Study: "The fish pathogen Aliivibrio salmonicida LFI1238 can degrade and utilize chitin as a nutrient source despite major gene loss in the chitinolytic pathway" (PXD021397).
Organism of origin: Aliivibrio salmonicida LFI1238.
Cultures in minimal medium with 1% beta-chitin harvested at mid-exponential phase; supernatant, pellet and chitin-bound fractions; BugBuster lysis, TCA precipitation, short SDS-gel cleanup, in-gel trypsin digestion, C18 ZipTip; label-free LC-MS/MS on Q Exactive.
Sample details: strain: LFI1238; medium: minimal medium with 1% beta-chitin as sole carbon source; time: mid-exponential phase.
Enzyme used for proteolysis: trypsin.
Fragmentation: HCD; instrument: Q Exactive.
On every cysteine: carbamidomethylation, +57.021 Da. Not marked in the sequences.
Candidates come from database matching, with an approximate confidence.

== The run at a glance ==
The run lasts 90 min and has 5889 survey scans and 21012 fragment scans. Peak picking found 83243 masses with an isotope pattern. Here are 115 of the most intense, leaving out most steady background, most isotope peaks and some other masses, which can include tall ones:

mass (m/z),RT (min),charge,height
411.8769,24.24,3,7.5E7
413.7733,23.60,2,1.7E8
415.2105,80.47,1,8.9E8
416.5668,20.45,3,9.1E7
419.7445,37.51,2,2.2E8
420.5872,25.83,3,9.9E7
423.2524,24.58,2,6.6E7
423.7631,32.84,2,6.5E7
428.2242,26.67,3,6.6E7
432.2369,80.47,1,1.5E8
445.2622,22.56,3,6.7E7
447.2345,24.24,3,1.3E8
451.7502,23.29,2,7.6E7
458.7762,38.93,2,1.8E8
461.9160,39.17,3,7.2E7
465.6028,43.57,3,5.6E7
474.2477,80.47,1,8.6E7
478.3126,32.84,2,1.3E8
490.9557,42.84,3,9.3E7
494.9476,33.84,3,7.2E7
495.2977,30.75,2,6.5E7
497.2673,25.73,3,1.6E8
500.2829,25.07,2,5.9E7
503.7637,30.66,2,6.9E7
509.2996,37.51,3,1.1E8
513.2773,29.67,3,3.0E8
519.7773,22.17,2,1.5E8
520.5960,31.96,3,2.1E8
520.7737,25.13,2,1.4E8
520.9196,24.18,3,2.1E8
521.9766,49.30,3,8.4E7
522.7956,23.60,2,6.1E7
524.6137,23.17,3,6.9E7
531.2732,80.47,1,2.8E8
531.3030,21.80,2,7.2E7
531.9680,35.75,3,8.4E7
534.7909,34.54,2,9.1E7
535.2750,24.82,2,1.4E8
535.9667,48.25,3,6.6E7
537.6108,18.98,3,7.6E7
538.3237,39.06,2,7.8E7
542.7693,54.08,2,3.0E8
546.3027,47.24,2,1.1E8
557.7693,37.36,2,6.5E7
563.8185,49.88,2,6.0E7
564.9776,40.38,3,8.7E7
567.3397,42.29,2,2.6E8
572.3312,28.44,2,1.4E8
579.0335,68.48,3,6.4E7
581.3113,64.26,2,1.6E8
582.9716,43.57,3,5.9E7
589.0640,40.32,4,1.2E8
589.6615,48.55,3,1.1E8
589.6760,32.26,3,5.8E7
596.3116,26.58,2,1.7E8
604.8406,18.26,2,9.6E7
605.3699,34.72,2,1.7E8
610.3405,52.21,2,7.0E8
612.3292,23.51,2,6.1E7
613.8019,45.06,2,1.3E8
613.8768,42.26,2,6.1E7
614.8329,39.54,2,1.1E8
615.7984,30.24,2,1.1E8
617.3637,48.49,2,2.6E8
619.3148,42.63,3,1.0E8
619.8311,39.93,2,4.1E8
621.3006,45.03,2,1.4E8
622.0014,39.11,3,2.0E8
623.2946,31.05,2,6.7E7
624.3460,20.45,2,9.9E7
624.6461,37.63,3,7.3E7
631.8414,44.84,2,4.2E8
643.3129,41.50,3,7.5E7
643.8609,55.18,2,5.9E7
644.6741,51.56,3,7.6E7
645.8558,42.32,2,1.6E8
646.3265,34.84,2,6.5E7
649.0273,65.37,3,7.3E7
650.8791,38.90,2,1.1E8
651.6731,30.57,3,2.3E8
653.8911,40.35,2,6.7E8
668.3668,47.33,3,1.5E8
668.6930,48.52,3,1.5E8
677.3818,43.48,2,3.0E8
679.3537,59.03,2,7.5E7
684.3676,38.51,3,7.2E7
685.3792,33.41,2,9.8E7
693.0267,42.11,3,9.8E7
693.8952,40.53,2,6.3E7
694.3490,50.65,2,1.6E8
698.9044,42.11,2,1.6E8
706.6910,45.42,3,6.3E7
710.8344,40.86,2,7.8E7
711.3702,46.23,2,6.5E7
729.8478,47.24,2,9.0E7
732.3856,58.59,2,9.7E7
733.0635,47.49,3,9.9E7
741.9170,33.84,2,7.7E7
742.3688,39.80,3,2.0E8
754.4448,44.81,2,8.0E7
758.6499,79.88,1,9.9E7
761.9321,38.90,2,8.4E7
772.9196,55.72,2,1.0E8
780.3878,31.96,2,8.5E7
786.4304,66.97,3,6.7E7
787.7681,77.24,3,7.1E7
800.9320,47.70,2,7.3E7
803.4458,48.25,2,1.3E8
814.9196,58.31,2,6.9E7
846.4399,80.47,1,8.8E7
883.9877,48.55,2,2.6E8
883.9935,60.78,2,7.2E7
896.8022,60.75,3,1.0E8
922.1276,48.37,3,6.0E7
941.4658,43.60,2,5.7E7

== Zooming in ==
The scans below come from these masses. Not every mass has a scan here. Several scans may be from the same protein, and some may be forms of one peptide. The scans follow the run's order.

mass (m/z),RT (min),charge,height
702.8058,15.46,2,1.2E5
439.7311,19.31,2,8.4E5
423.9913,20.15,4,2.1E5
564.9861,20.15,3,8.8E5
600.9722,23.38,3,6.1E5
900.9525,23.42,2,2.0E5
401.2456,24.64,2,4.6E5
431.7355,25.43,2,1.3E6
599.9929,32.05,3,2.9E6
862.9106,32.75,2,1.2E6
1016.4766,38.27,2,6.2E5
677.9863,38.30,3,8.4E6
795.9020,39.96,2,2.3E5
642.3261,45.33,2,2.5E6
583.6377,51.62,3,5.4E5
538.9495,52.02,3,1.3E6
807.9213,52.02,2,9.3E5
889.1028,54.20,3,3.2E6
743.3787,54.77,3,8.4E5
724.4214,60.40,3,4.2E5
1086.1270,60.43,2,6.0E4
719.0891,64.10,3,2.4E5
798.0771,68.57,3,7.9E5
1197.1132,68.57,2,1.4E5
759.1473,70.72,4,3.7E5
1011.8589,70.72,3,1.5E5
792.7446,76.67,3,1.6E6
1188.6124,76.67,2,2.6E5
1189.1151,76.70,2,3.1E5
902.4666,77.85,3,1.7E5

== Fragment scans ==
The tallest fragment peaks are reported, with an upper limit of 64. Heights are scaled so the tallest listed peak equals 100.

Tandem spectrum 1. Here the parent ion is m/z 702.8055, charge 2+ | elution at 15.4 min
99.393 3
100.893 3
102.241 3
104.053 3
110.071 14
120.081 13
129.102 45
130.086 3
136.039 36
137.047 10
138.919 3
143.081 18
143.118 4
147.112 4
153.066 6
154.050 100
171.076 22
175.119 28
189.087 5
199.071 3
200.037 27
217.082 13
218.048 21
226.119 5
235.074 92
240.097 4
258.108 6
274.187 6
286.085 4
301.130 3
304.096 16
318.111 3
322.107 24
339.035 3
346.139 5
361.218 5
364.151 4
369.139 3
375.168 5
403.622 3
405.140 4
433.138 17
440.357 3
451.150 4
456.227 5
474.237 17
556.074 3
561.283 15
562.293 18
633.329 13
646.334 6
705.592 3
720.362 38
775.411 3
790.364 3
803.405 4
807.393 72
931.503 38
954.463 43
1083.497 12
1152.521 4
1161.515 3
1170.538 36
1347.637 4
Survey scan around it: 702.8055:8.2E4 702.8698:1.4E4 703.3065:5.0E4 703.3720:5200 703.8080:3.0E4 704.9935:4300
What each peak is:
M immonium 104.053
F immonium 120.081
b2-64 171.076
y1 175.119
SE-28 internal 189.087
SE-18 internal 199.071
SE internal 217.082
b2 235.074
b3-64 258.108
y2 274.187
b3-18 304.096
b3 322.107
SEF-18 internal 346.139
y3 361.218
SEF internal 364.151
b4-18 433.138
b4 451.150
y5 562.293
y6 633.329
y7 720.362
y8-17 790.364
y8 807.393
y9 954.463
y10 1083.497
y11-18 1152.521
y11 1170.538
Match: SM[Oxidation]SEFSSASNSVR
How sure: 99%
Alternative assignments: none

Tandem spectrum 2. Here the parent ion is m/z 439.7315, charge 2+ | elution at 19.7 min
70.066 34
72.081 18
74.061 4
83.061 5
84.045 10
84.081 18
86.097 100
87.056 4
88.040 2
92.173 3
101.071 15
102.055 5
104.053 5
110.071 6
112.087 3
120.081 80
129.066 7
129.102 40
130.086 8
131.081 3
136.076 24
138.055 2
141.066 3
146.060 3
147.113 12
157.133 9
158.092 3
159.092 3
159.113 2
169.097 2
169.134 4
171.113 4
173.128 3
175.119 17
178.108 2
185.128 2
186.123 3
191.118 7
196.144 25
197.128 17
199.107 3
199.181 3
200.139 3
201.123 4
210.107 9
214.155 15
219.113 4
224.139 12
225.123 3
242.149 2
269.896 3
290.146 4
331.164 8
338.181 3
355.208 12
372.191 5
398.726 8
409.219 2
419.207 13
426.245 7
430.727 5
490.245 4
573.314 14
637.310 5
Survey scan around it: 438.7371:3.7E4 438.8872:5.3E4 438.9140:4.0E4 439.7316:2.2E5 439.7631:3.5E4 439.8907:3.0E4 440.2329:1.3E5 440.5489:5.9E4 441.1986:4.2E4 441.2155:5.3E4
What each peak is:
P immonium 70.066
Q-17 immonium 84.045
L/I immonium 86.097
a1 101.071
M immonium 104.053
R-17 immonium 112.087
F immonium 120.081
y1-17 158.092
AP internal 169.097
y1 175.119
FA-28 internal 191.118
a2 214.155
FA internal 219.113
b2-18 224.139
b2-17 225.123
b2 242.149
y3-64 355.208
b3-17 372.191
y3 419.207
y4-64 426.245
precursor-18^2 430.727
y4 490.245
y5-64 573.314
y5 637.310
Match: QLFAPM[Oxidation]R
How sure: 99%
Alternative assignments: none

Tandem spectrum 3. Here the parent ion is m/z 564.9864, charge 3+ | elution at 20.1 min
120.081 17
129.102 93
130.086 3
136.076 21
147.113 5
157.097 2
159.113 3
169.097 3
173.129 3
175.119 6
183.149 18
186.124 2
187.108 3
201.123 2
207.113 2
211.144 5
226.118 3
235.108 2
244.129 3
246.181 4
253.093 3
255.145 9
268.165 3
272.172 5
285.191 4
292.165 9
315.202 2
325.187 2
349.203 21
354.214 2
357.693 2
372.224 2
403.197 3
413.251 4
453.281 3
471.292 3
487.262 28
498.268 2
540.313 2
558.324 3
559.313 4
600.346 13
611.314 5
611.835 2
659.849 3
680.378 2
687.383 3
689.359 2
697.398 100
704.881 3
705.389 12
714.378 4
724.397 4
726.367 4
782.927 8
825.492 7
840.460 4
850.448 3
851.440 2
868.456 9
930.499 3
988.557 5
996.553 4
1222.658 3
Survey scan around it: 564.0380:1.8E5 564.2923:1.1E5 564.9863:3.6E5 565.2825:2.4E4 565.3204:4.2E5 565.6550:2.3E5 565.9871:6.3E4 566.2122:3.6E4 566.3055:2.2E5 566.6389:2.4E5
What each peak is:
F immonium 120.081
GV-28 internal 129.102
Y immonium 136.076
GV internal 157.097
VS-28 internal 159.113
b2-17 169.097
IS-28 internal 173.129
y1 175.119
PI-28 internal 183.149
b2 186.124
VS internal 187.108
IS internal 201.123
SF-28 internal 207.113
PI internal 211.144
QP internal 226.118
SF internal 235.108
GVS internal 244.129
y2-17 255.145
b3-17 268.165
y2 272.172
b3 285.191
y5-17^2 292.165
y6^2 349.203
b4-18 354.214
b4 372.224
y7^2 413.251
b5-18 453.281
b5 471.292
y4 487.262
b6-18 540.313
b6 558.324
precursor-17^3 559.313
y5 600.346
y10^2 611.835
y6-17 680.378
b7-18 687.383
y6 697.398
y12^2 704.881
b7 705.389
y14^2 782.927
y7 825.492
a8 840.460
b8-18 850.448
b8 868.456
y8 988.557
b9 996.553
y10 1222.658
Match: KGVSVSFYKPISQPR
How sure: 99%
Alternative assignments: none

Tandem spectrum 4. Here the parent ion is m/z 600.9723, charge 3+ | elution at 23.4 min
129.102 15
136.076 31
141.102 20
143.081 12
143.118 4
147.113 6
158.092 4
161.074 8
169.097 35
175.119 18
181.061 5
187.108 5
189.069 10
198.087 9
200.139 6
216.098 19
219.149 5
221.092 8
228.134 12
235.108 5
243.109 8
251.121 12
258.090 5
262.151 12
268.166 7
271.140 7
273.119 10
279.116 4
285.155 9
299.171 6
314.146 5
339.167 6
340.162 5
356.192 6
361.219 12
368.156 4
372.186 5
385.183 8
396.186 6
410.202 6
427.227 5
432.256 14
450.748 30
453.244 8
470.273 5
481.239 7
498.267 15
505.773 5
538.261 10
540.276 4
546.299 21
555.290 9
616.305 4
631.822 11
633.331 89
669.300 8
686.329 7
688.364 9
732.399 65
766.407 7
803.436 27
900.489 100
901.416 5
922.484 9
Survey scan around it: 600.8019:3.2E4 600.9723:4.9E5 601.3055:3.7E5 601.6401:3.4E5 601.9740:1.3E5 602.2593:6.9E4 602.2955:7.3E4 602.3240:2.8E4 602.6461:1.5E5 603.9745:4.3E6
What each peak is:
PA-28 internal 141.102
b2 143.081
y1-17 158.092
GM-28 internal 161.074
PA internal 169.097
y1 175.119
VS internal 187.108
GM internal 189.069
SQ-18 internal 198.087
NL-28 internal 200.139
SQ internal 216.098
NL internal 228.134
QN internal 243.109
y2 262.151
PAV internal 268.166
b3 271.140
SNA internal 273.119
NLG internal 285.155
AQN internal 314.146
QNL internal 356.192
y3 361.219
b4-17 368.156
AVSN internal 372.186
b4 385.183
AQNL internal 427.227
y4 432.256
y9^2 450.748
a5 470.273
b5-17 481.239
b5 498.267
y10-18^2 505.773
b6-17 538.261
PAVSNA internal 540.276
y5 546.299
b6 555.290
y6-17 616.305
y6 633.331
b7-17 669.300
b7 686.329
y7 732.399
y8 803.436
y9 900.489
b9 901.416
Match: AAQNLGMSQPAVSNAVSR
How sure: 99%
Alternative assignments: none

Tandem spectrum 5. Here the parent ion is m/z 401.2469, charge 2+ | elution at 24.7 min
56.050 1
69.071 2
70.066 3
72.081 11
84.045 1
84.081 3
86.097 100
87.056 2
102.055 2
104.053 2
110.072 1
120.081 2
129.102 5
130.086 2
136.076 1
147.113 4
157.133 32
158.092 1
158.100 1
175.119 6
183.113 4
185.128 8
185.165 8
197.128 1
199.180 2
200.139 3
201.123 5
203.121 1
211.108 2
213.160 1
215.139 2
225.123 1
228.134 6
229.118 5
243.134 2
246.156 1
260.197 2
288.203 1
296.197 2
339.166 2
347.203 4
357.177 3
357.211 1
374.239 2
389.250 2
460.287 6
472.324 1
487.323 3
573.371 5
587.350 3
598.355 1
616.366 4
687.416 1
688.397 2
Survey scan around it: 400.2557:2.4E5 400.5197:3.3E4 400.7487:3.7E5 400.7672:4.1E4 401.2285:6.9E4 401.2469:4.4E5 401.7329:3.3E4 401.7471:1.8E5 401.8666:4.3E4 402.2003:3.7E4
What each peak is:
L/I immonium 86.097
IA-28 internal 157.133
y1-17 158.092
y1 175.119
IA internal 185.128
a2 201.123
b2-18 211.108
b2 229.118
y3 347.203
y4 460.287
y5 573.371
y6 688.397
Match: IDLIATR
How sure: 99%
Alternative assignments: none

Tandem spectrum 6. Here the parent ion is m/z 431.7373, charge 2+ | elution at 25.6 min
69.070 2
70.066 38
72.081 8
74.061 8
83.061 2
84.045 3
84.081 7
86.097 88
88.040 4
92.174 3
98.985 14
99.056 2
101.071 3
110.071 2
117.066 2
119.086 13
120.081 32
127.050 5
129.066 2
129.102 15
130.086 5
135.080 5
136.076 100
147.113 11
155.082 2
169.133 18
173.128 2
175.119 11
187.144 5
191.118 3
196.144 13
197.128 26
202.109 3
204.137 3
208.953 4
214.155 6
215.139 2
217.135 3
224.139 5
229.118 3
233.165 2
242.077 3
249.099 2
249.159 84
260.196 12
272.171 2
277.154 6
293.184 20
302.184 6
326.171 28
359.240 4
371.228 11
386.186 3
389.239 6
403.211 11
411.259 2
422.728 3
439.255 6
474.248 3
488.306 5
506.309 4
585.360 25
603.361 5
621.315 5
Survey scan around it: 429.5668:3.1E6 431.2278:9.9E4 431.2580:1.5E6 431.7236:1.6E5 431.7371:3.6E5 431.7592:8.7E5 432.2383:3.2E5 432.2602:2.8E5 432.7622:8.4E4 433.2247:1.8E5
Relative to scan 2, the neutral mass is about 15.99 Da lighter. Shared peaks include scan 2's y1. Moved by the same mass: that scan's y3 to 403.211, y4 to 474.248, y5 to 621.315.
What each peak is:
P immonium 70.066
Q-17 immonium 84.045
L/I immonium 86.097
a1 101.071
F immonium 120.081
y1 175.119
a2 214.155
b2-18 224.139
y4-17^2 229.118
y3-17 386.186
y3 403.211
precursor-18^2 422.728
y4 474.248
y5 621.315
Match: QLFAPMR
How sure: 90%
Alternative assignments: none

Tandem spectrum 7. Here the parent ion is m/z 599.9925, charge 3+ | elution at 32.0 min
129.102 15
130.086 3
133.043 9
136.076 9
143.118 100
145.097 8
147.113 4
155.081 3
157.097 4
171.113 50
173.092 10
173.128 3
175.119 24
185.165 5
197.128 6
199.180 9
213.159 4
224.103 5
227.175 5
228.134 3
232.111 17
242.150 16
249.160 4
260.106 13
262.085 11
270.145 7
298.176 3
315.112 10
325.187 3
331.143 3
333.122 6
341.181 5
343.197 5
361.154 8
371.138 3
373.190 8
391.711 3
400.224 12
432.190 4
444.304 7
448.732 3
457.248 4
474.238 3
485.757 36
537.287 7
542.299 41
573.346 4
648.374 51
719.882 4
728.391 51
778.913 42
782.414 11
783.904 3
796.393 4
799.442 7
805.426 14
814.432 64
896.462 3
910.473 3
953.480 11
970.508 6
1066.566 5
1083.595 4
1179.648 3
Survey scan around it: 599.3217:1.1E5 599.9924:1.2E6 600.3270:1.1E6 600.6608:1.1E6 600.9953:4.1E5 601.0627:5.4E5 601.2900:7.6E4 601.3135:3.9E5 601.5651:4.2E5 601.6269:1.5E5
What each peak is:
C(cam) immonium 133.043
a2 143.118
AT-28 internal 145.097
AT-18 internal 155.081
b2 171.113
AT internal 173.092
y1 175.119
VL-28 internal 185.165
LL-28 internal 199.180
VL internal 213.159
LL internal 227.175
CV-28 internal 232.111
b3 242.150
CV internal 260.106
TC internal 262.085
ATC-18 internal 315.112
b4-18 325.187
ATC internal 333.122
b4 343.197
TCV internal 361.154
CVL internal 373.190
y6-17^2 391.711
y6^2 400.224
ATCV internal 432.190
y3 444.304
y7-17^2 448.732
y7^2 457.248
TCVL internal 474.238
y8^2 485.757
y9^2 542.299
y4 573.346
y11^2 648.374
y12-17^2 719.882
y12^2 728.391
y13^2 778.913
y6-17 782.414
y6 799.442
y14-18^2 805.426
y14^2 814.432
y7-17 896.462
y8-17 953.480
y8 970.508
y9-17 1066.566
y9 1083.595
y10-17 1179.648
Match: GIATCVLLGNPEEIRR
How sure: 99%
Alternative assignments: none

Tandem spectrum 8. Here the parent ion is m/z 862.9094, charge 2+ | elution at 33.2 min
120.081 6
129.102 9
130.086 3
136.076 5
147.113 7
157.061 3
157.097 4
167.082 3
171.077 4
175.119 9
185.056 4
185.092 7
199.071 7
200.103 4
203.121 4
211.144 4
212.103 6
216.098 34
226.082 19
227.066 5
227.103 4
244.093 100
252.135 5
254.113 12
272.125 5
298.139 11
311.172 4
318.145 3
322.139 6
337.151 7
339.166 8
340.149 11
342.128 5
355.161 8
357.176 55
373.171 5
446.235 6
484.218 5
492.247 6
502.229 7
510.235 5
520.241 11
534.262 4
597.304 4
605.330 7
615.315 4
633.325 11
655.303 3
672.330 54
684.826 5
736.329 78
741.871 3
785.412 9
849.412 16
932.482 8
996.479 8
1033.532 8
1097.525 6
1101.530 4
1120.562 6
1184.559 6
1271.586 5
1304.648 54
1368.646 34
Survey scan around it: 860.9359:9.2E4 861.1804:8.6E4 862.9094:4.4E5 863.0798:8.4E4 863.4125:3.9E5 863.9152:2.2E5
What each peak is:
F immonium 120.081
PS-28 internal 157.097
PS-18 internal 167.082
y1 175.119
PS internal 185.092
LP internal 211.144
a2 216.098
b2-18 226.082
b2-17 227.066
PE internal 227.103
b2 244.093
PSS-18 internal 254.113
PSS internal 272.125
b3-18 339.166
b3-17 340.149
b3 357.176
PSST internal 373.171
y4-64 446.235
y4 510.235
PSSTF internal 520.241
PSSTFI internal 633.325
y6-64 672.330
y12^2 684.826
y6 736.329
y7-64 785.412
y7 849.412
y8-64 932.482
y8 996.479
y9-64 1033.532
y9 1097.525
y10-64 1120.562
y10 1184.559
y11 1271.586
y12-64 1304.648
y12 1368.646
Match: NELPSSTFIPETSM[Oxidation]R
How sure: 99%
Alternative assignments: none

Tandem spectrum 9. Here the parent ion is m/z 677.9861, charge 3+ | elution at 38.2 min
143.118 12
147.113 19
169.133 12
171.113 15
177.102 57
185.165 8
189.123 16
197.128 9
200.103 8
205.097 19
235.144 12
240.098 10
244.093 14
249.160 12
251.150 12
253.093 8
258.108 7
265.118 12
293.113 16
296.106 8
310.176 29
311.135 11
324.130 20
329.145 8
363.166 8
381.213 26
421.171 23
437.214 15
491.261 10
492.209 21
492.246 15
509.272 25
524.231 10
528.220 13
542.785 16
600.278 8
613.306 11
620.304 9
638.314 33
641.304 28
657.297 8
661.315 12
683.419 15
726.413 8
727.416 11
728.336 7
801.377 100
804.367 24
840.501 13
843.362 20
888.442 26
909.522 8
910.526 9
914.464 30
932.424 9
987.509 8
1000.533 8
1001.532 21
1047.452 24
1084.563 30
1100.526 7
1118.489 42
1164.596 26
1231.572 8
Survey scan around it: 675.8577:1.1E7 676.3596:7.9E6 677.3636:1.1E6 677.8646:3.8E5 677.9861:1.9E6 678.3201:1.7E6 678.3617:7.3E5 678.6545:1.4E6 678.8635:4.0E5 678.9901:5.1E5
What each peak is:
y1 147.113
a2 177.102
QA internal 200.103
b2 205.097
EQ-18 internal 240.098
QD internal 244.093
HL internal 251.150
DH internal 253.093
EQ internal 258.108
YE-28 internal 265.118
YE internal 293.113
y2 310.176
EQA-18 internal 311.135
ADH internal 324.130
EQA internal 329.145
QAY internal 363.166
y3 381.213
YEQ internal 421.171
ADHL internal 437.214
y4-18 491.261
YEQA internal 492.209
y4-17 492.246
y4 509.272
b9^2 524.231
b5 528.220
a6 613.306
y5-18 620.304
y5 638.314
b6 641.304
y6 801.377
b7 804.367
y7 914.464
b8 932.424
b9 1047.452
y9 1100.526
b10 1118.489
b11 1231.572
Match: GFADHLYQDAIYEQAYK
How sure: 99%
Alternative assignments: none
Probable co-eluting peptide: GITPVNIEDELR (2+, m/z 678.36): b2 171.113, y5 661.315, y7 888.442, y8 987.509, y9 1084.563

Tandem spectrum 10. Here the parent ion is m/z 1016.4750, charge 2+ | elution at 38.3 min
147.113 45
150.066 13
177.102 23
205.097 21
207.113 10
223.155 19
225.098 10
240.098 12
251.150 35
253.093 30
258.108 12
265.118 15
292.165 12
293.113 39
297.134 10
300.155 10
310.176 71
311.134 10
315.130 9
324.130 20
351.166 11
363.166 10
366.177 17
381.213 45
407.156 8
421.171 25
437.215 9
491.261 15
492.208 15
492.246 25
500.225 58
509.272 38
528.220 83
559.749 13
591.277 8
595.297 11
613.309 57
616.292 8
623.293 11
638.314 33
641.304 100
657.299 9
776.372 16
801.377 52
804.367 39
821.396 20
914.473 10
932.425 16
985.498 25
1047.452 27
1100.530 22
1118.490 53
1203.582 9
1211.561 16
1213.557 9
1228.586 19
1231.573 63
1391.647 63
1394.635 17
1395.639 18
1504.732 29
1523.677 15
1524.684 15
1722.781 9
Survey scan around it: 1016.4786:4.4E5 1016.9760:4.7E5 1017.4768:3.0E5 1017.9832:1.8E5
Same neutral mass as scan 9, in a different charge state and at about the same time. The peaks in common include scan 9's b11, y1, y2, y3, y4, y5, y6 and y9.
What each peak is:
y1 147.113
a2 177.102
b2 205.097
HL-28 internal 223.155
DH-28 internal 225.098
EQ-18 internal 240.098
HL internal 251.150
DH internal 253.093
EQ internal 258.108
YE-28 internal 265.118
y2-18 292.165
YE internal 293.113
DAI internal 300.155
y2 310.176
QDA internal 315.130
ADH internal 324.130
QAY internal 363.166
DHL internal 366.177
y3 381.213
YQD internal 407.156
YEQ internal 421.171
ADHL internal 437.215
y4-18 491.261
YEQA internal 492.208
y4-17 492.246
a5 500.225
y4 509.272
b5 528.220
b10^2 559.749
a6 613.309
b11^2 616.292
b6-18 623.293
y5 638.314
b6 641.304
a7 776.372
y6 801.377
b7 804.367
y13^2 821.396
b8 932.425
y8 985.498
b9 1047.452
y9 1100.530
b10 1118.490
a11 1203.582
y10-17 1211.561
b11-18 1213.557
y10 1228.586
b11 1231.573
y11 1391.647
b12 1394.635
b12 iso1 1395.639
y12 1504.732
b13 1523.677
b13 iso1 1524.684
b15 1722.781
Match: GFADHLYQDAIYEQAYK
How sure: 99%
Alternative assignments: none

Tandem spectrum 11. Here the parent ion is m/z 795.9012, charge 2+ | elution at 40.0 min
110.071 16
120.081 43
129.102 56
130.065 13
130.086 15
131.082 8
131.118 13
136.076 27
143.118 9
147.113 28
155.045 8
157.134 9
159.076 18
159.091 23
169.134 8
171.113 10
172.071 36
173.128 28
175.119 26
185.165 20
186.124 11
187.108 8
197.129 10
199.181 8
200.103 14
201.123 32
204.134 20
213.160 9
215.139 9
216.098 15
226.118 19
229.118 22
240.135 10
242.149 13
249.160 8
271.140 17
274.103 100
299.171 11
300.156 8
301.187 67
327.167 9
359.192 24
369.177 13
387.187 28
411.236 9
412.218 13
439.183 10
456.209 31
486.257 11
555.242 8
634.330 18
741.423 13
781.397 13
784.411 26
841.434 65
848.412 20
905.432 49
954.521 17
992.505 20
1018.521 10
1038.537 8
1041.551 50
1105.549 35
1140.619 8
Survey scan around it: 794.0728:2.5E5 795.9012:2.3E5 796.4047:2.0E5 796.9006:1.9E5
What each peak is:
a2 131.082
b2 159.076
y1 175.119
b3 274.103
LQG internal 299.171
ADL internal 300.156
a4 359.192
b4-18 369.177
b4 387.187
b5 486.257
y7-64 784.411
y8-64 841.434
y7 848.412
y8 905.432
y9-64 954.521
y9 1018.521
y10-64 1041.551
y10 1105.549
y11-64 1140.619
Match: SADLVSIGPM[Oxidation]LQGMR
How sure: 60%
Alternative assignments: SADLVSIGPMLQGM[Oxidation]R (confidence 40%)

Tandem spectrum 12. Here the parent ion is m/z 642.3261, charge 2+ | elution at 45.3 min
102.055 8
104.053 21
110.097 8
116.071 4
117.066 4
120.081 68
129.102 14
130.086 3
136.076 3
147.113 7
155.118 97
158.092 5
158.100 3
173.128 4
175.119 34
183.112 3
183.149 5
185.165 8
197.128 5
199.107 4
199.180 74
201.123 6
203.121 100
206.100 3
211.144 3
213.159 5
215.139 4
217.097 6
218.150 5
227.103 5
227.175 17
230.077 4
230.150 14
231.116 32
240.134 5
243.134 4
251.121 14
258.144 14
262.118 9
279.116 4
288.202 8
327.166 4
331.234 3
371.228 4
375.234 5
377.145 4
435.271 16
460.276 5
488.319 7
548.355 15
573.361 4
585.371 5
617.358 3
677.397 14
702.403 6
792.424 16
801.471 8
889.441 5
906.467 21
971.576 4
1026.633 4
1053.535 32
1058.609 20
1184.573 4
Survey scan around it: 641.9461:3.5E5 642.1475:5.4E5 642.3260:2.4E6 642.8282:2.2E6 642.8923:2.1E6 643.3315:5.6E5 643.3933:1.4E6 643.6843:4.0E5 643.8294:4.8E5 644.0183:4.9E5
What each peak is:
E immonium 102.055
M immonium 104.053
F immonium 120.081
y1-17 158.092
y1 175.119
a2 203.121
EL-28 internal 215.139
ND internal 230.077
b2 231.116
EL internal 243.134
MF-28 internal 251.121
FN internal 262.118
MF internal 279.116
y2 288.202
FND internal 377.145
y3 435.271
y4 548.355
y5 677.397
y6 792.424
y7-17 889.441
y7 906.467
y8 1053.535
y9 1184.573
Match: VMFNDELFIR
How sure: 99%
Alternative assignments: none
Probable co-eluting peptide: LISGLVEIELAK (2+, m/z 642.89): y1 147.113, y2 218.150, b2 227.175, y3 331.234, b4 371.228, y4 460.276, y5 573.361, y6 702.403, y7 801.471, y9 971.576, y10 1058.609

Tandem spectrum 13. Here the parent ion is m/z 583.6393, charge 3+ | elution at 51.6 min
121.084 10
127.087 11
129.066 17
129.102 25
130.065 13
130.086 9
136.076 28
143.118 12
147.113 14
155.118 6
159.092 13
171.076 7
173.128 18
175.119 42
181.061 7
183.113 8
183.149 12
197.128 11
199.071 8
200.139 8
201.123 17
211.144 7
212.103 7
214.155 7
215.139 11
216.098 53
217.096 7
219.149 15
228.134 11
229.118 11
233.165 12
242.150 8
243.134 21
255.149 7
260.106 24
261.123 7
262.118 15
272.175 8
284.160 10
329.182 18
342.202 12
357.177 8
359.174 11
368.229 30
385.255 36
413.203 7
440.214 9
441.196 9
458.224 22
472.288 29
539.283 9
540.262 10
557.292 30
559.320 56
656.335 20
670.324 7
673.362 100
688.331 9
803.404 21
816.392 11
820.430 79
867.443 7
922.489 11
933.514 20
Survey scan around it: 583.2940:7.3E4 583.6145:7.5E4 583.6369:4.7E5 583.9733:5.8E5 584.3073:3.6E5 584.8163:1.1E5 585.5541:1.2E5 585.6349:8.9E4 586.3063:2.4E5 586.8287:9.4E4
What each peak is:
y1 175.119
PI-28 internal 183.149
b2-17 199.071
EV-28 internal 201.123
PI internal 211.144
QI-28 internal 214.155
LE-28 internal 215.139
b2 216.098
y4-17^2 228.134
EV internal 229.118
QI internal 242.150
LE internal 243.134
MQ internal 260.106
FN internal 262.118
b3 329.182
LEV internal 342.202
NLE internal 357.177
VMQ internal 359.174
y3-17 368.229
y3 385.255
b4-18 440.214
b4-17 441.196
b4 458.224
y4 472.288
b5-18 539.283
b5-17 540.262
b5 557.292
y5 559.320
y6-17 656.335
b6-18 670.324
y6 673.362
b6 688.331
y7-17 803.404
b7 816.392
y7 820.430
y8 933.514
Match: TNLEVMQIFNSSPIR
How sure: 99%
Alternative assignments: none

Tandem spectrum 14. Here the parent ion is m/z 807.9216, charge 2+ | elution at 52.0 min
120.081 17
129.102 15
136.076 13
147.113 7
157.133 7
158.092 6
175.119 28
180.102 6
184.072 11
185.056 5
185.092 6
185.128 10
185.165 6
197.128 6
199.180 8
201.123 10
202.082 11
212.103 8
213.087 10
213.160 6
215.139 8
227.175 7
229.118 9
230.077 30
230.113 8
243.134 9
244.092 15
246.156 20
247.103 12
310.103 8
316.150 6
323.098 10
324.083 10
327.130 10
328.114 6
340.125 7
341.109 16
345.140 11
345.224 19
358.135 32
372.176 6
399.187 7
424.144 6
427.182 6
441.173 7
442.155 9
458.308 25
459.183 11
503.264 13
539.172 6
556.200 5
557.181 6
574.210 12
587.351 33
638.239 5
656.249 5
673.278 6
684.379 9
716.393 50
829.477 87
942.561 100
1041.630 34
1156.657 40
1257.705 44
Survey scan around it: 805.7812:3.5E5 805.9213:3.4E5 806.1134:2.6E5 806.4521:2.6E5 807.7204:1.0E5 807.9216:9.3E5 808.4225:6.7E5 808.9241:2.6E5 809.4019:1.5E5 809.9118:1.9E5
What each peak is:
y1-17 158.092
y1 175.119
VL-28 internal 185.165
LL-28 internal 199.180
a2 202.082
QT-18 internal 212.103
VL internal 213.160
LE-28 internal 215.139
LL internal 227.175
b2 230.077
QT internal 230.113
LE internal 243.134
DQ internal 244.092
y2 246.156
TDV internal 316.150
DQT-18 internal 327.130
b3-18 340.125
b3-17 341.109
DQT internal 345.140
y3 345.224
b3 358.135
LEE internal 372.176
b4-18 441.173
b4-17 442.155
y4 458.308
b4 459.183
b5-18 556.200
b5-17 557.181
b5 574.210
y5 587.351
b6-17 656.249
b6 673.278
y12-18^2 684.379
y6 716.393
y7 829.477
y8 942.561
y9 1041.630
y10 1156.657
y11 1257.705
Match: NDQTDVLLEEIVAR
How sure: 99%
Alternative assignments: none

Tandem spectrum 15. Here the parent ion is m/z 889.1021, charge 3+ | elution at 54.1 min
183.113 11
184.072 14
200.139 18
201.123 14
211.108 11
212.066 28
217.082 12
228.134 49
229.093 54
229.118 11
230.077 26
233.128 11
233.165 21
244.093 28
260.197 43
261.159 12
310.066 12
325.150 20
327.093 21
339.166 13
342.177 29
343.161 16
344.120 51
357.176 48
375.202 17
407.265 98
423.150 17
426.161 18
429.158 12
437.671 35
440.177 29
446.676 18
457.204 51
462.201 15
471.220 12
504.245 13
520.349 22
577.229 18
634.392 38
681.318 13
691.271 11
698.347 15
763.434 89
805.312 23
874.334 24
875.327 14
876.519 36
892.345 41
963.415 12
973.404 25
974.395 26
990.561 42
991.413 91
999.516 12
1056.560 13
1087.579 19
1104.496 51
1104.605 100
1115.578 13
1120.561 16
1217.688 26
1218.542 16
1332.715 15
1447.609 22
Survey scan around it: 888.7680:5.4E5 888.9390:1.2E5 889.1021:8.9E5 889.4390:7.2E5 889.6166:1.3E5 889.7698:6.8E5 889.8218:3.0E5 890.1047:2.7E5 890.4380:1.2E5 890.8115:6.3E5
What each peak is: none made
Match: unknown
Some peaks fit a peptide that may have been co-isolated: KMSDDNNSVLNNDINNIENIFIK (3+, m/z 888.77): y2 260.197, y3 407.265, b4 462.201, y4 520.349, b5 577.229, y5 634.392, b6 691.271, y6 763.434, b7 805.312, y7 876.519, b8 892.345, y8 990.561, b9 991.413, b10 1104.496, y9 1104.605, y10 1217.688, b11 1218.542, y11 1332.715, b13 1447.609

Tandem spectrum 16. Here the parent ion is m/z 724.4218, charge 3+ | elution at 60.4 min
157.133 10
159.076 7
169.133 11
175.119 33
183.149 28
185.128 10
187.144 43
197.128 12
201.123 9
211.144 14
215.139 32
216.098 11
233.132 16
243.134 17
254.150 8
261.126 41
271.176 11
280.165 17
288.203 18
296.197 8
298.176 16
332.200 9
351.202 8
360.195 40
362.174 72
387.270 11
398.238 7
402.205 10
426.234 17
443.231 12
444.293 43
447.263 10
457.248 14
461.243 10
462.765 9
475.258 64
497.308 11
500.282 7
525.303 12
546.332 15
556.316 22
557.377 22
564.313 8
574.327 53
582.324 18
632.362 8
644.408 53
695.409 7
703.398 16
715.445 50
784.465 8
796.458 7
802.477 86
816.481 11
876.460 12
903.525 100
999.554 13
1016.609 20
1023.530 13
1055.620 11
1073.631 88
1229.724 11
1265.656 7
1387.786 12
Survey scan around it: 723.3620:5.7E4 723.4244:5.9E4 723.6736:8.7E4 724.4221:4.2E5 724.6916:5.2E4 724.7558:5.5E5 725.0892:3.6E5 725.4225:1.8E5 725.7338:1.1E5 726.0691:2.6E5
What each peak is:
SA internal 159.076
y1 175.119
PI-28 internal 183.149
a2 187.144
b2-18 197.128
IS internal 201.123
PI internal 211.144
b2 215.139
SAG internal 216.098
IM[Oxidation]-28 internal 233.132
IM[Oxidation] internal 261.126
y2-17 271.176
y2 288.203
b3-64 298.176
M[Oxidation]LV internal 360.195
b3 362.174
y3 387.270
PISAG internal 426.234
y4 444.293
a4 447.263
b4-18 457.248
b4 475.258
PISAGV internal 525.303
a5 546.332
b5-18 556.316
y5 557.377
b5 574.327
y6 644.408
y7 715.445
b7 784.465
y8 802.477
y9 903.525
b10 999.554
y10 1016.609
y11-18 1055.620
y11 1073.631
y13 1229.724
y15 1387.786
Match: TIM[Oxidation]LVPISAGVGLTSASLGVLR
How sure: 99%
Alternative assignments: none

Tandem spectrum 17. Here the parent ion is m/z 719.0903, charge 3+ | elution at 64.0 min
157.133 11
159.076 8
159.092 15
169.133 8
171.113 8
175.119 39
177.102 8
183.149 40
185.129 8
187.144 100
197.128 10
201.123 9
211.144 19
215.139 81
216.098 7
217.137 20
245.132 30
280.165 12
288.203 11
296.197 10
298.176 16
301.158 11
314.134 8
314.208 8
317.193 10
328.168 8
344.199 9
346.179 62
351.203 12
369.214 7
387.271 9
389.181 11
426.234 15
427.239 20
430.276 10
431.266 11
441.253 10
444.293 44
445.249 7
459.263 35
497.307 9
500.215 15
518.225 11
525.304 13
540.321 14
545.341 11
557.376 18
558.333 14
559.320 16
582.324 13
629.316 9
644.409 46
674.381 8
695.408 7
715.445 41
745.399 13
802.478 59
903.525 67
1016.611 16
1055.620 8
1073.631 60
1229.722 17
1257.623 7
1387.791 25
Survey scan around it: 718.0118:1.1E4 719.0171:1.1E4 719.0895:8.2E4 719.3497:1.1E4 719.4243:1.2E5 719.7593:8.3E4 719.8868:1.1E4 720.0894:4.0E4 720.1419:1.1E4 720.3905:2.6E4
Compared with scan 16, this peptide measures about 15.99 Da lighter. Recurring here: that scan's y6, y7, y8, y9, y10, y11, y13 and y15. Moved by the same mass: that scan's b3 to 346.179, b4 to 459.263, b5 to 558.333.
What each peak is:
SA internal 159.076
GL internal 171.113
y1 175.119
PI-28 internal 183.149
a2 187.144
b2-18 197.128
IS internal 201.123
PI internal 211.144
b2 215.139
SAG internal 216.098
IM-28 internal 217.137
IM internal 245.132
PIS-18 internal 280.165
y2 288.203
PIS internal 298.176
b3-18 328.168
MLV internal 344.199
b3 346.179
PISA internal 369.214
y3 387.271
PISAG internal 426.234
a4 431.266
b4-18 441.253
y4 444.293
b4 459.263
PISAGV internal 525.304
b5-18 540.321
y5 557.376
b5 558.333
y6 644.409
y7 715.445
y8 802.478
y9 903.525
y10 1016.611
y11-18 1055.620
y11 1073.631
y13 1229.722
y15 1387.791
Match: TIMLVPISAGVGLTSASLGVLR
How sure: 99%
Alternative assignments: none

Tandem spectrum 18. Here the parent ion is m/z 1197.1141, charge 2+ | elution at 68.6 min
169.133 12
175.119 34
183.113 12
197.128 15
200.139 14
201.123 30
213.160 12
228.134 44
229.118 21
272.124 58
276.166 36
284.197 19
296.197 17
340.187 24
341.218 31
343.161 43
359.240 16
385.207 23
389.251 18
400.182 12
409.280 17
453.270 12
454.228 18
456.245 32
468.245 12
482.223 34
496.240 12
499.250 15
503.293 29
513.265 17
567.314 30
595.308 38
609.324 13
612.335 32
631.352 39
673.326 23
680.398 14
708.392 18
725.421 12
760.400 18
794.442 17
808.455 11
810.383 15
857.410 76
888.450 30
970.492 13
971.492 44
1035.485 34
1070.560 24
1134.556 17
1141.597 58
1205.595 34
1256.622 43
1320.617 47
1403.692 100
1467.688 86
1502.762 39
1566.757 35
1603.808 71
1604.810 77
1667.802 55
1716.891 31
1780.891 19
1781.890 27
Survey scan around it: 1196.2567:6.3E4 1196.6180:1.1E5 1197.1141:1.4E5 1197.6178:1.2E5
What each peak is:
y1 175.119
TV-18 internal 183.113
LN-28 internal 200.139
TV internal 201.123
LN internal 228.134
DL internal 229.118
b3 272.124
y2 276.166
LNL internal 341.218
DLN internal 343.161
b4 385.207
y3 389.251
DLNL internal 456.245
b5-17 482.223
b5 499.250
y4 503.293
b6-17 595.308
b6 612.335
y5 631.352
b7-17 708.392
b7 725.421
y6 760.400
b8-18 808.455
y7 888.450
y8-64 971.492
y8 1035.485
y9-64 1070.560
y9 1134.556
y10-64 1141.597
y10 1205.595
y11-64 1256.622
y11 1320.617
y12-64 1403.692
y12 1467.688
y13-64 1502.762
y13 1566.757
y14-64 1603.808
y14-64 iso1 1604.810
y14 1667.802
y15-64 1716.891
y15 1780.891
y15 iso1 1781.890
Match: GVDLNLLTVFDAVM[Oxidation]QEQNITR isolated at M+1
How sure: 99%
Alternative assignments: none

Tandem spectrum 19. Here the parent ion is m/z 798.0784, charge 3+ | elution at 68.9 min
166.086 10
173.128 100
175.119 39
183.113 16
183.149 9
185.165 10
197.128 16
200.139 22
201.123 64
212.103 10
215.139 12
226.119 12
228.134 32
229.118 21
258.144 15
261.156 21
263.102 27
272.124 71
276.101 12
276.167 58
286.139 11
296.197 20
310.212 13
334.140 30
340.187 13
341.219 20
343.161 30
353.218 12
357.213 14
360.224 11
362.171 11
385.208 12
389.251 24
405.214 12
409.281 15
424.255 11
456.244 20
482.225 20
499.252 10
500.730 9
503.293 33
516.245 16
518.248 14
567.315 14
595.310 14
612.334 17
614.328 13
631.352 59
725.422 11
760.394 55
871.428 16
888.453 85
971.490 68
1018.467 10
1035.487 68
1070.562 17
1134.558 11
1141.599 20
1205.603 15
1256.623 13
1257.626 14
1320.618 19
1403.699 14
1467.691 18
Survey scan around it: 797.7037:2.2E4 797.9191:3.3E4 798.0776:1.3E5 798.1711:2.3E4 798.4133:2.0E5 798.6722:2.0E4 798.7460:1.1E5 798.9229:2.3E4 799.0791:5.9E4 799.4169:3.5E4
What each peak is:
TV-28 internal 173.128
y1 175.119
TV-18 internal 183.113
LT-18 internal 197.128
LN-28 internal 200.139
TV internal 201.123
LT internal 215.139
LN internal 228.134
DL internal 229.118
FD internal 263.102
b3 272.124
M[Oxidation]Q internal 276.101
y2 276.167
DAV internal 286.139
FDA internal 334.140
LNL internal 341.219
DLN internal 343.161
a4 357.213
VFD internal 362.171
b4 385.208
y3 389.251
DLNL internal 456.244
b5-17 482.225
b5 499.252
y4 503.293
y8^2 518.248
b6-17 595.310
b6 612.334
y5-17 614.328
y5 631.352
b7 725.422
y6 760.394
y7-17 871.428
y7 888.453
y8-64 971.490
y8-17 1018.467
y8 1035.487
y9-64 1070.562
y9 1134.558
y10-64 1141.599
y10 1205.603
y11-64 1256.623
y11-64 iso1 1257.626
y11 1320.618
y12-64 1403.699
y12 1467.691
Match: GVDLNLLTVFDAVM[Oxidation]QEQNITR
How sure: 99%
Alternative assignments: none

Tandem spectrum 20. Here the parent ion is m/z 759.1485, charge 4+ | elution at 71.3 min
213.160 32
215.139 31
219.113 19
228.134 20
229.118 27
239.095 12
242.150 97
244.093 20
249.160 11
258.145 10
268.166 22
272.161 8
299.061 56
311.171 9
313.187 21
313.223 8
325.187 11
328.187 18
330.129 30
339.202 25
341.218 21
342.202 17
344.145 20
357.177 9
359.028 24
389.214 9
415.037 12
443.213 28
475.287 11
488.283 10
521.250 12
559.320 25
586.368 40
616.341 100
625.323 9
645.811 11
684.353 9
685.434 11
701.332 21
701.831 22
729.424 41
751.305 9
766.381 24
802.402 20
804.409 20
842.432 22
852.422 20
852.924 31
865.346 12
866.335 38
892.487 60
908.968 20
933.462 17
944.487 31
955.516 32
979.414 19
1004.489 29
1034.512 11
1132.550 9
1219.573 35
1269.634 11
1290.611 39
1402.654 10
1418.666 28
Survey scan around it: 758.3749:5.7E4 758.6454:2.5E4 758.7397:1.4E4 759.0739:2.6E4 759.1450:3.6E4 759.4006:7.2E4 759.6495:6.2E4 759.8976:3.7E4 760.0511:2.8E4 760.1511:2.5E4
What each peak is:
b3 242.150
y2-18 258.145
TVA internal 272.161
AIQ internal 313.187
a4 313.223
LVD internal 328.187
VDD internal 330.129
b4 341.218
DDI internal 344.145
LVDD internal 443.213
y4 475.287
y12^2 645.811
b7 684.353
y13-17^2 701.332
y13-17^2 iso1 701.831
y14^2 766.381
y7 804.409
y16^2 852.422
y16^2 iso1 852.924
y17^2 908.968
y8 933.462
y18^2 944.487
y9 1004.489
y10 1132.550
y11 1219.573
y12 1290.611
y13 1418.666
Match: GALVDDIVYTVALTAIQASQAEEAEKAEK
How sure: 99%
Alternative assignments: none

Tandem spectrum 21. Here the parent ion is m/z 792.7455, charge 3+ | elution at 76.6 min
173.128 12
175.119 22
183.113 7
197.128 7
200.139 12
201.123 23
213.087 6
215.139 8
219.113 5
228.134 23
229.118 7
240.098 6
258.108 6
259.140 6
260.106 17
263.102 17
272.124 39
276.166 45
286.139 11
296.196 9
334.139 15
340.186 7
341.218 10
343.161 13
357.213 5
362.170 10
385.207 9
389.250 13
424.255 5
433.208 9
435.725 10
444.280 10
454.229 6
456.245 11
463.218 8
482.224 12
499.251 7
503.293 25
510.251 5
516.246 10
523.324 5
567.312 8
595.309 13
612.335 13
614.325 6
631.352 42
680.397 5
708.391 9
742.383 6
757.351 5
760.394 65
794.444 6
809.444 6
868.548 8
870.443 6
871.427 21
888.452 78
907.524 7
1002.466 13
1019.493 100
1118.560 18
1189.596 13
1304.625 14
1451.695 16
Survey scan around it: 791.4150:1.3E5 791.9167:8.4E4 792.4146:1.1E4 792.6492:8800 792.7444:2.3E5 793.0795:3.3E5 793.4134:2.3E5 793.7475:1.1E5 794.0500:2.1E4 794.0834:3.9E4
Against scan 19, the neutral mass is about 16.00 Da lighter. Recurring here: scan 19's b6, y1, y2, y3, y4, y5, y6 and y7. Shifted by that mass, divided by the ion's charge: that scan's y8 to 1019.493, y8^2 to 510.251, y9 to 1118.560, y10 to 1189.596, y11 to 1304.625.
What each peak is:
TV-28 internal 173.128
y1 175.119
TV-18 internal 183.113
LT-18 internal 197.128
LN-28 internal 200.139
TV internal 201.123
LT internal 215.139
LN internal 228.134
DL internal 229.118
QE-18 internal 240.098
QE internal 258.108
y2-17 259.140
MQ internal 260.106
FD internal 263.102
b3 272.124
y2 276.166
DAV internal 286.139
FDA internal 334.139
LNL internal 341.218
DLN internal 343.161
a4 357.213
VFD internal 362.170
b4 385.207
y3 389.250
VFDA internal 433.208
y7-18^2 435.725
DLNL internal 456.245
TVFD internal 463.218
b5-17 482.224
b5 499.251
y4 503.293
y8^2 510.251
b6 612.335
y5-17 614.325
y5 631.352
b7-17 708.391
y6-18 742.383
y6 760.394
b8-17 809.444
y7-18 870.443
y7-17 871.427
y7 888.452
b9-18 907.524
y8-17 1002.466
y8 1019.493
y9 1118.560
y10 1189.596
y11 1304.625
y12 1451.695
Match: GVDLNLLTVFDAVMQEQNITR
How sure: 99%
Alternative assignments: none

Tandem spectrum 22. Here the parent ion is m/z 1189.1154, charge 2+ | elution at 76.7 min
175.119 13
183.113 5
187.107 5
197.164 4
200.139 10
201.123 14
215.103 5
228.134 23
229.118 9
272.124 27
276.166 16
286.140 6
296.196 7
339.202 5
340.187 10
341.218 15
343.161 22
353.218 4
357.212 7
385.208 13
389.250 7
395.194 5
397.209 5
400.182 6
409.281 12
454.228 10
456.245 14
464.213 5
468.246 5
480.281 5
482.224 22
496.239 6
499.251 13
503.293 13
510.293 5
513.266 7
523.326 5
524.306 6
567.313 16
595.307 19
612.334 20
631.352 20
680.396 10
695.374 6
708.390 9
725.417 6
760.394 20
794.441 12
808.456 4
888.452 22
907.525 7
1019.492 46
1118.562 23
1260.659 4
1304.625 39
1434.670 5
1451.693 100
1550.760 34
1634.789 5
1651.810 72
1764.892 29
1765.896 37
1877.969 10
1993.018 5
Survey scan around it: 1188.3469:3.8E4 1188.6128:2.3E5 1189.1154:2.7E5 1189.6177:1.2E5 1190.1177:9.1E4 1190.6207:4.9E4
What each peak is:
y1 175.119
TV-18 internal 183.113
VD-28 internal 187.107
LN-28 internal 200.139
TV internal 201.123
VD internal 215.103
LN internal 228.134
DL internal 229.118
b3 272.124
y2 276.166
DAV internal 286.140
LNL internal 341.218
DLN internal 343.161
a4 357.212
b4 385.208
y3 389.250
DLNL internal 456.245
b5-17 482.224
b5 499.251
y4 503.293
y10^2 595.307
b6 612.334
y5 631.352
b7-17 708.390
b7 725.417
y6 760.394
b8-18 808.456
y7 888.452
b9-18 907.525
y8 1019.492
y9 1118.562
y11 1304.625
y12-17 1434.670
y12 1451.693
y13 1550.760
y14-17 1634.789
y14 1651.810
y15 1764.892
y15 iso1 1765.896
y16 1877.969
Match: GVDLNLLTVFDAVMQEQNITR isolated at M+1
How sure: 99%
Alternative assignments: none

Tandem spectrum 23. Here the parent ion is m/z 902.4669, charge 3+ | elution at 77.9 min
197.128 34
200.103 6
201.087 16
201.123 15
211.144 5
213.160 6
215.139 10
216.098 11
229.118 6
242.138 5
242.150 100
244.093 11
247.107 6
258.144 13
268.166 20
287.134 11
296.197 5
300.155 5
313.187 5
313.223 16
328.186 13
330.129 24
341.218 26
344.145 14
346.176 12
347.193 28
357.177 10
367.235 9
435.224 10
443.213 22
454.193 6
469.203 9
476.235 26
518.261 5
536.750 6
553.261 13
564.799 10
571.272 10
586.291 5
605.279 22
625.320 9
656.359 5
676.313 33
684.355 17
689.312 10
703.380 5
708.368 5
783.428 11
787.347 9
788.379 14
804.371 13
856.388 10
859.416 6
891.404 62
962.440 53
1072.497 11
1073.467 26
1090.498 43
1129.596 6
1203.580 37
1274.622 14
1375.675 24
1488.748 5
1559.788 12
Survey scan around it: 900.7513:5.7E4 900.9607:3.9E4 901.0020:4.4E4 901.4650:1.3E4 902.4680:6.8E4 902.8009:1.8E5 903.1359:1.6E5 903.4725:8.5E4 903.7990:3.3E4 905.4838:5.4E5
Against scan 20, this peptide measures about 328.19 Da lighter. Shared peaks include scan 20's b3, b4 and b7. Shifted by that mass: that scan's y7 to 476.235 (y4 here), y8 to 605.279 (y5 here), y9 to 676.313 (y6 here), y10 to 804.371 (y7 here), y11 to 891.404 (y8 here).
What each peak is:
LT-18 internal 197.128
QA internal 200.103
AE internal 201.087
TV internal 201.123
LV internal 213.160
LT internal 215.139
SQ internal 216.098
DI internal 229.118
b3 242.150
y2-18 258.144
QAS internal 287.134
AIQ internal 313.187
a4 313.223
LVD internal 328.186
VDD internal 330.129
b4 341.218
DDI internal 344.145
y3 347.193
YTVA internal 435.224
LVDD internal 443.213
y4 476.235
y10-18^2 536.750
b6-18 553.261
b6 571.272
y5 605.279
a7 656.359
y6 676.313
b7 684.355
b8 783.428
y7-17 787.347
y7 804.371
y8 891.404
y9 962.440
y10-18 1072.497
y10-17 1073.467
y10 1090.498
y11 1203.580
y12 1274.622
y13 1375.675
y14 1488.748
y15 1559.788
Match: GALVDDIVYTVALTAIQASQAEEAEK
How sure: 99%
Alternative assignments: none

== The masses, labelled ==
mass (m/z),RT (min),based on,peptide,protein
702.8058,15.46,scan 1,SM[Oxidation]SEFSSASNSVR,leuO
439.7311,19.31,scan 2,QLFAPM[Oxidation]R,leuO
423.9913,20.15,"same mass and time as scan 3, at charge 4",KGVSVSFYKPISQPR,pta
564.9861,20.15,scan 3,KGVSVSFYKPISQPR,pta
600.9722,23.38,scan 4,AAQNLGMSQPAVSNAVSR,leuO
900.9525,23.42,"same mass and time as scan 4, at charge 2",AAQNLGMSQPAVSNAVSR,leuO
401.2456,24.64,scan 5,IDLIATR,pta
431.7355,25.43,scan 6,QLFAPMR,leuO
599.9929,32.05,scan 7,GIATCVLLGNPEEIRR,pta
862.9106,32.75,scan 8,NELPSSTFIPETSM[Oxidation]R,leuO
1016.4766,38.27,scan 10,GFADHLYQDAIYEQAYK,leuO
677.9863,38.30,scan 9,GFADHLYQDAIYEQAYK,leuO
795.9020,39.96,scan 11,SADLVSIGPM[Oxidation]LQGMR (site uncertain),pta
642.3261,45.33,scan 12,VMFNDELFIR,leuO
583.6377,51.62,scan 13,TNLEVMQIFNSSPIR,pta
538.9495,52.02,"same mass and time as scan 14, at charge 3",NDQTDVLLEEIVAR,pta
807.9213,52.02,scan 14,NDQTDVLLEEIVAR,pta
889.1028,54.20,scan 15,unknown,-
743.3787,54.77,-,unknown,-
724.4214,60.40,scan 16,TIM[Oxidation]LVPISAGVGLTSASLGVLR,pta
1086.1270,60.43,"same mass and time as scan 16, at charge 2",TIM[Oxidation]LVPISAGVGLTSASLGVLR,pta
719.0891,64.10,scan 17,TIMLVPISAGVGLTSASLGVLR,pta
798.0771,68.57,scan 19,GVDLNLLTVFDAVM[Oxidation]QEQNITR,leuO
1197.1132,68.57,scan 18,GVDLNLLTVFDAVM[Oxidation]QEQNITR isolated at M+1,leuO
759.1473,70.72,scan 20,GALVDDIVYTVALTAIQASQAEEAEKAEK,pta
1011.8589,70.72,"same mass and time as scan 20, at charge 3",GALVDDIVYTVALTAIQASQAEEAEKAEK,pta
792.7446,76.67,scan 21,GVDLNLLTVFDAVMQEQNITR,leuO
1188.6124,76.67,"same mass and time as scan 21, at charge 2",GVDLNLLTVFDAVMQEQNITR,leuO
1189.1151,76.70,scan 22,GVDLNLLTVFDAVMQEQNITR isolated at M+1,leuO
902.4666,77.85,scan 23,GALVDDIVYTVALTAIQASQAEEAEK,pta

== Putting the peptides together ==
- Scans 1, 2, 4, 6, 8, 9, 10, 12, 18, 19, 21 and 22: 7 peptides of Probable HTH-type transcriptional regulator LeuO (leuO, B6EMM9). These scans cover residues 2-14, 21-59, 62-71, 84-90, 98-112 and 222-238 of its 324 residues.
- Scans 3, 5, 7, 11, 13, 14, 16, 17, 20 and 23: 9 peptides of Phosphate acetyltransferase (pta, B6EI60). These scans cover residues 4-25, 30-44, 80-93, 201-215, 224-230, 427-442, 669-683 and 692-720 of its 723 residues.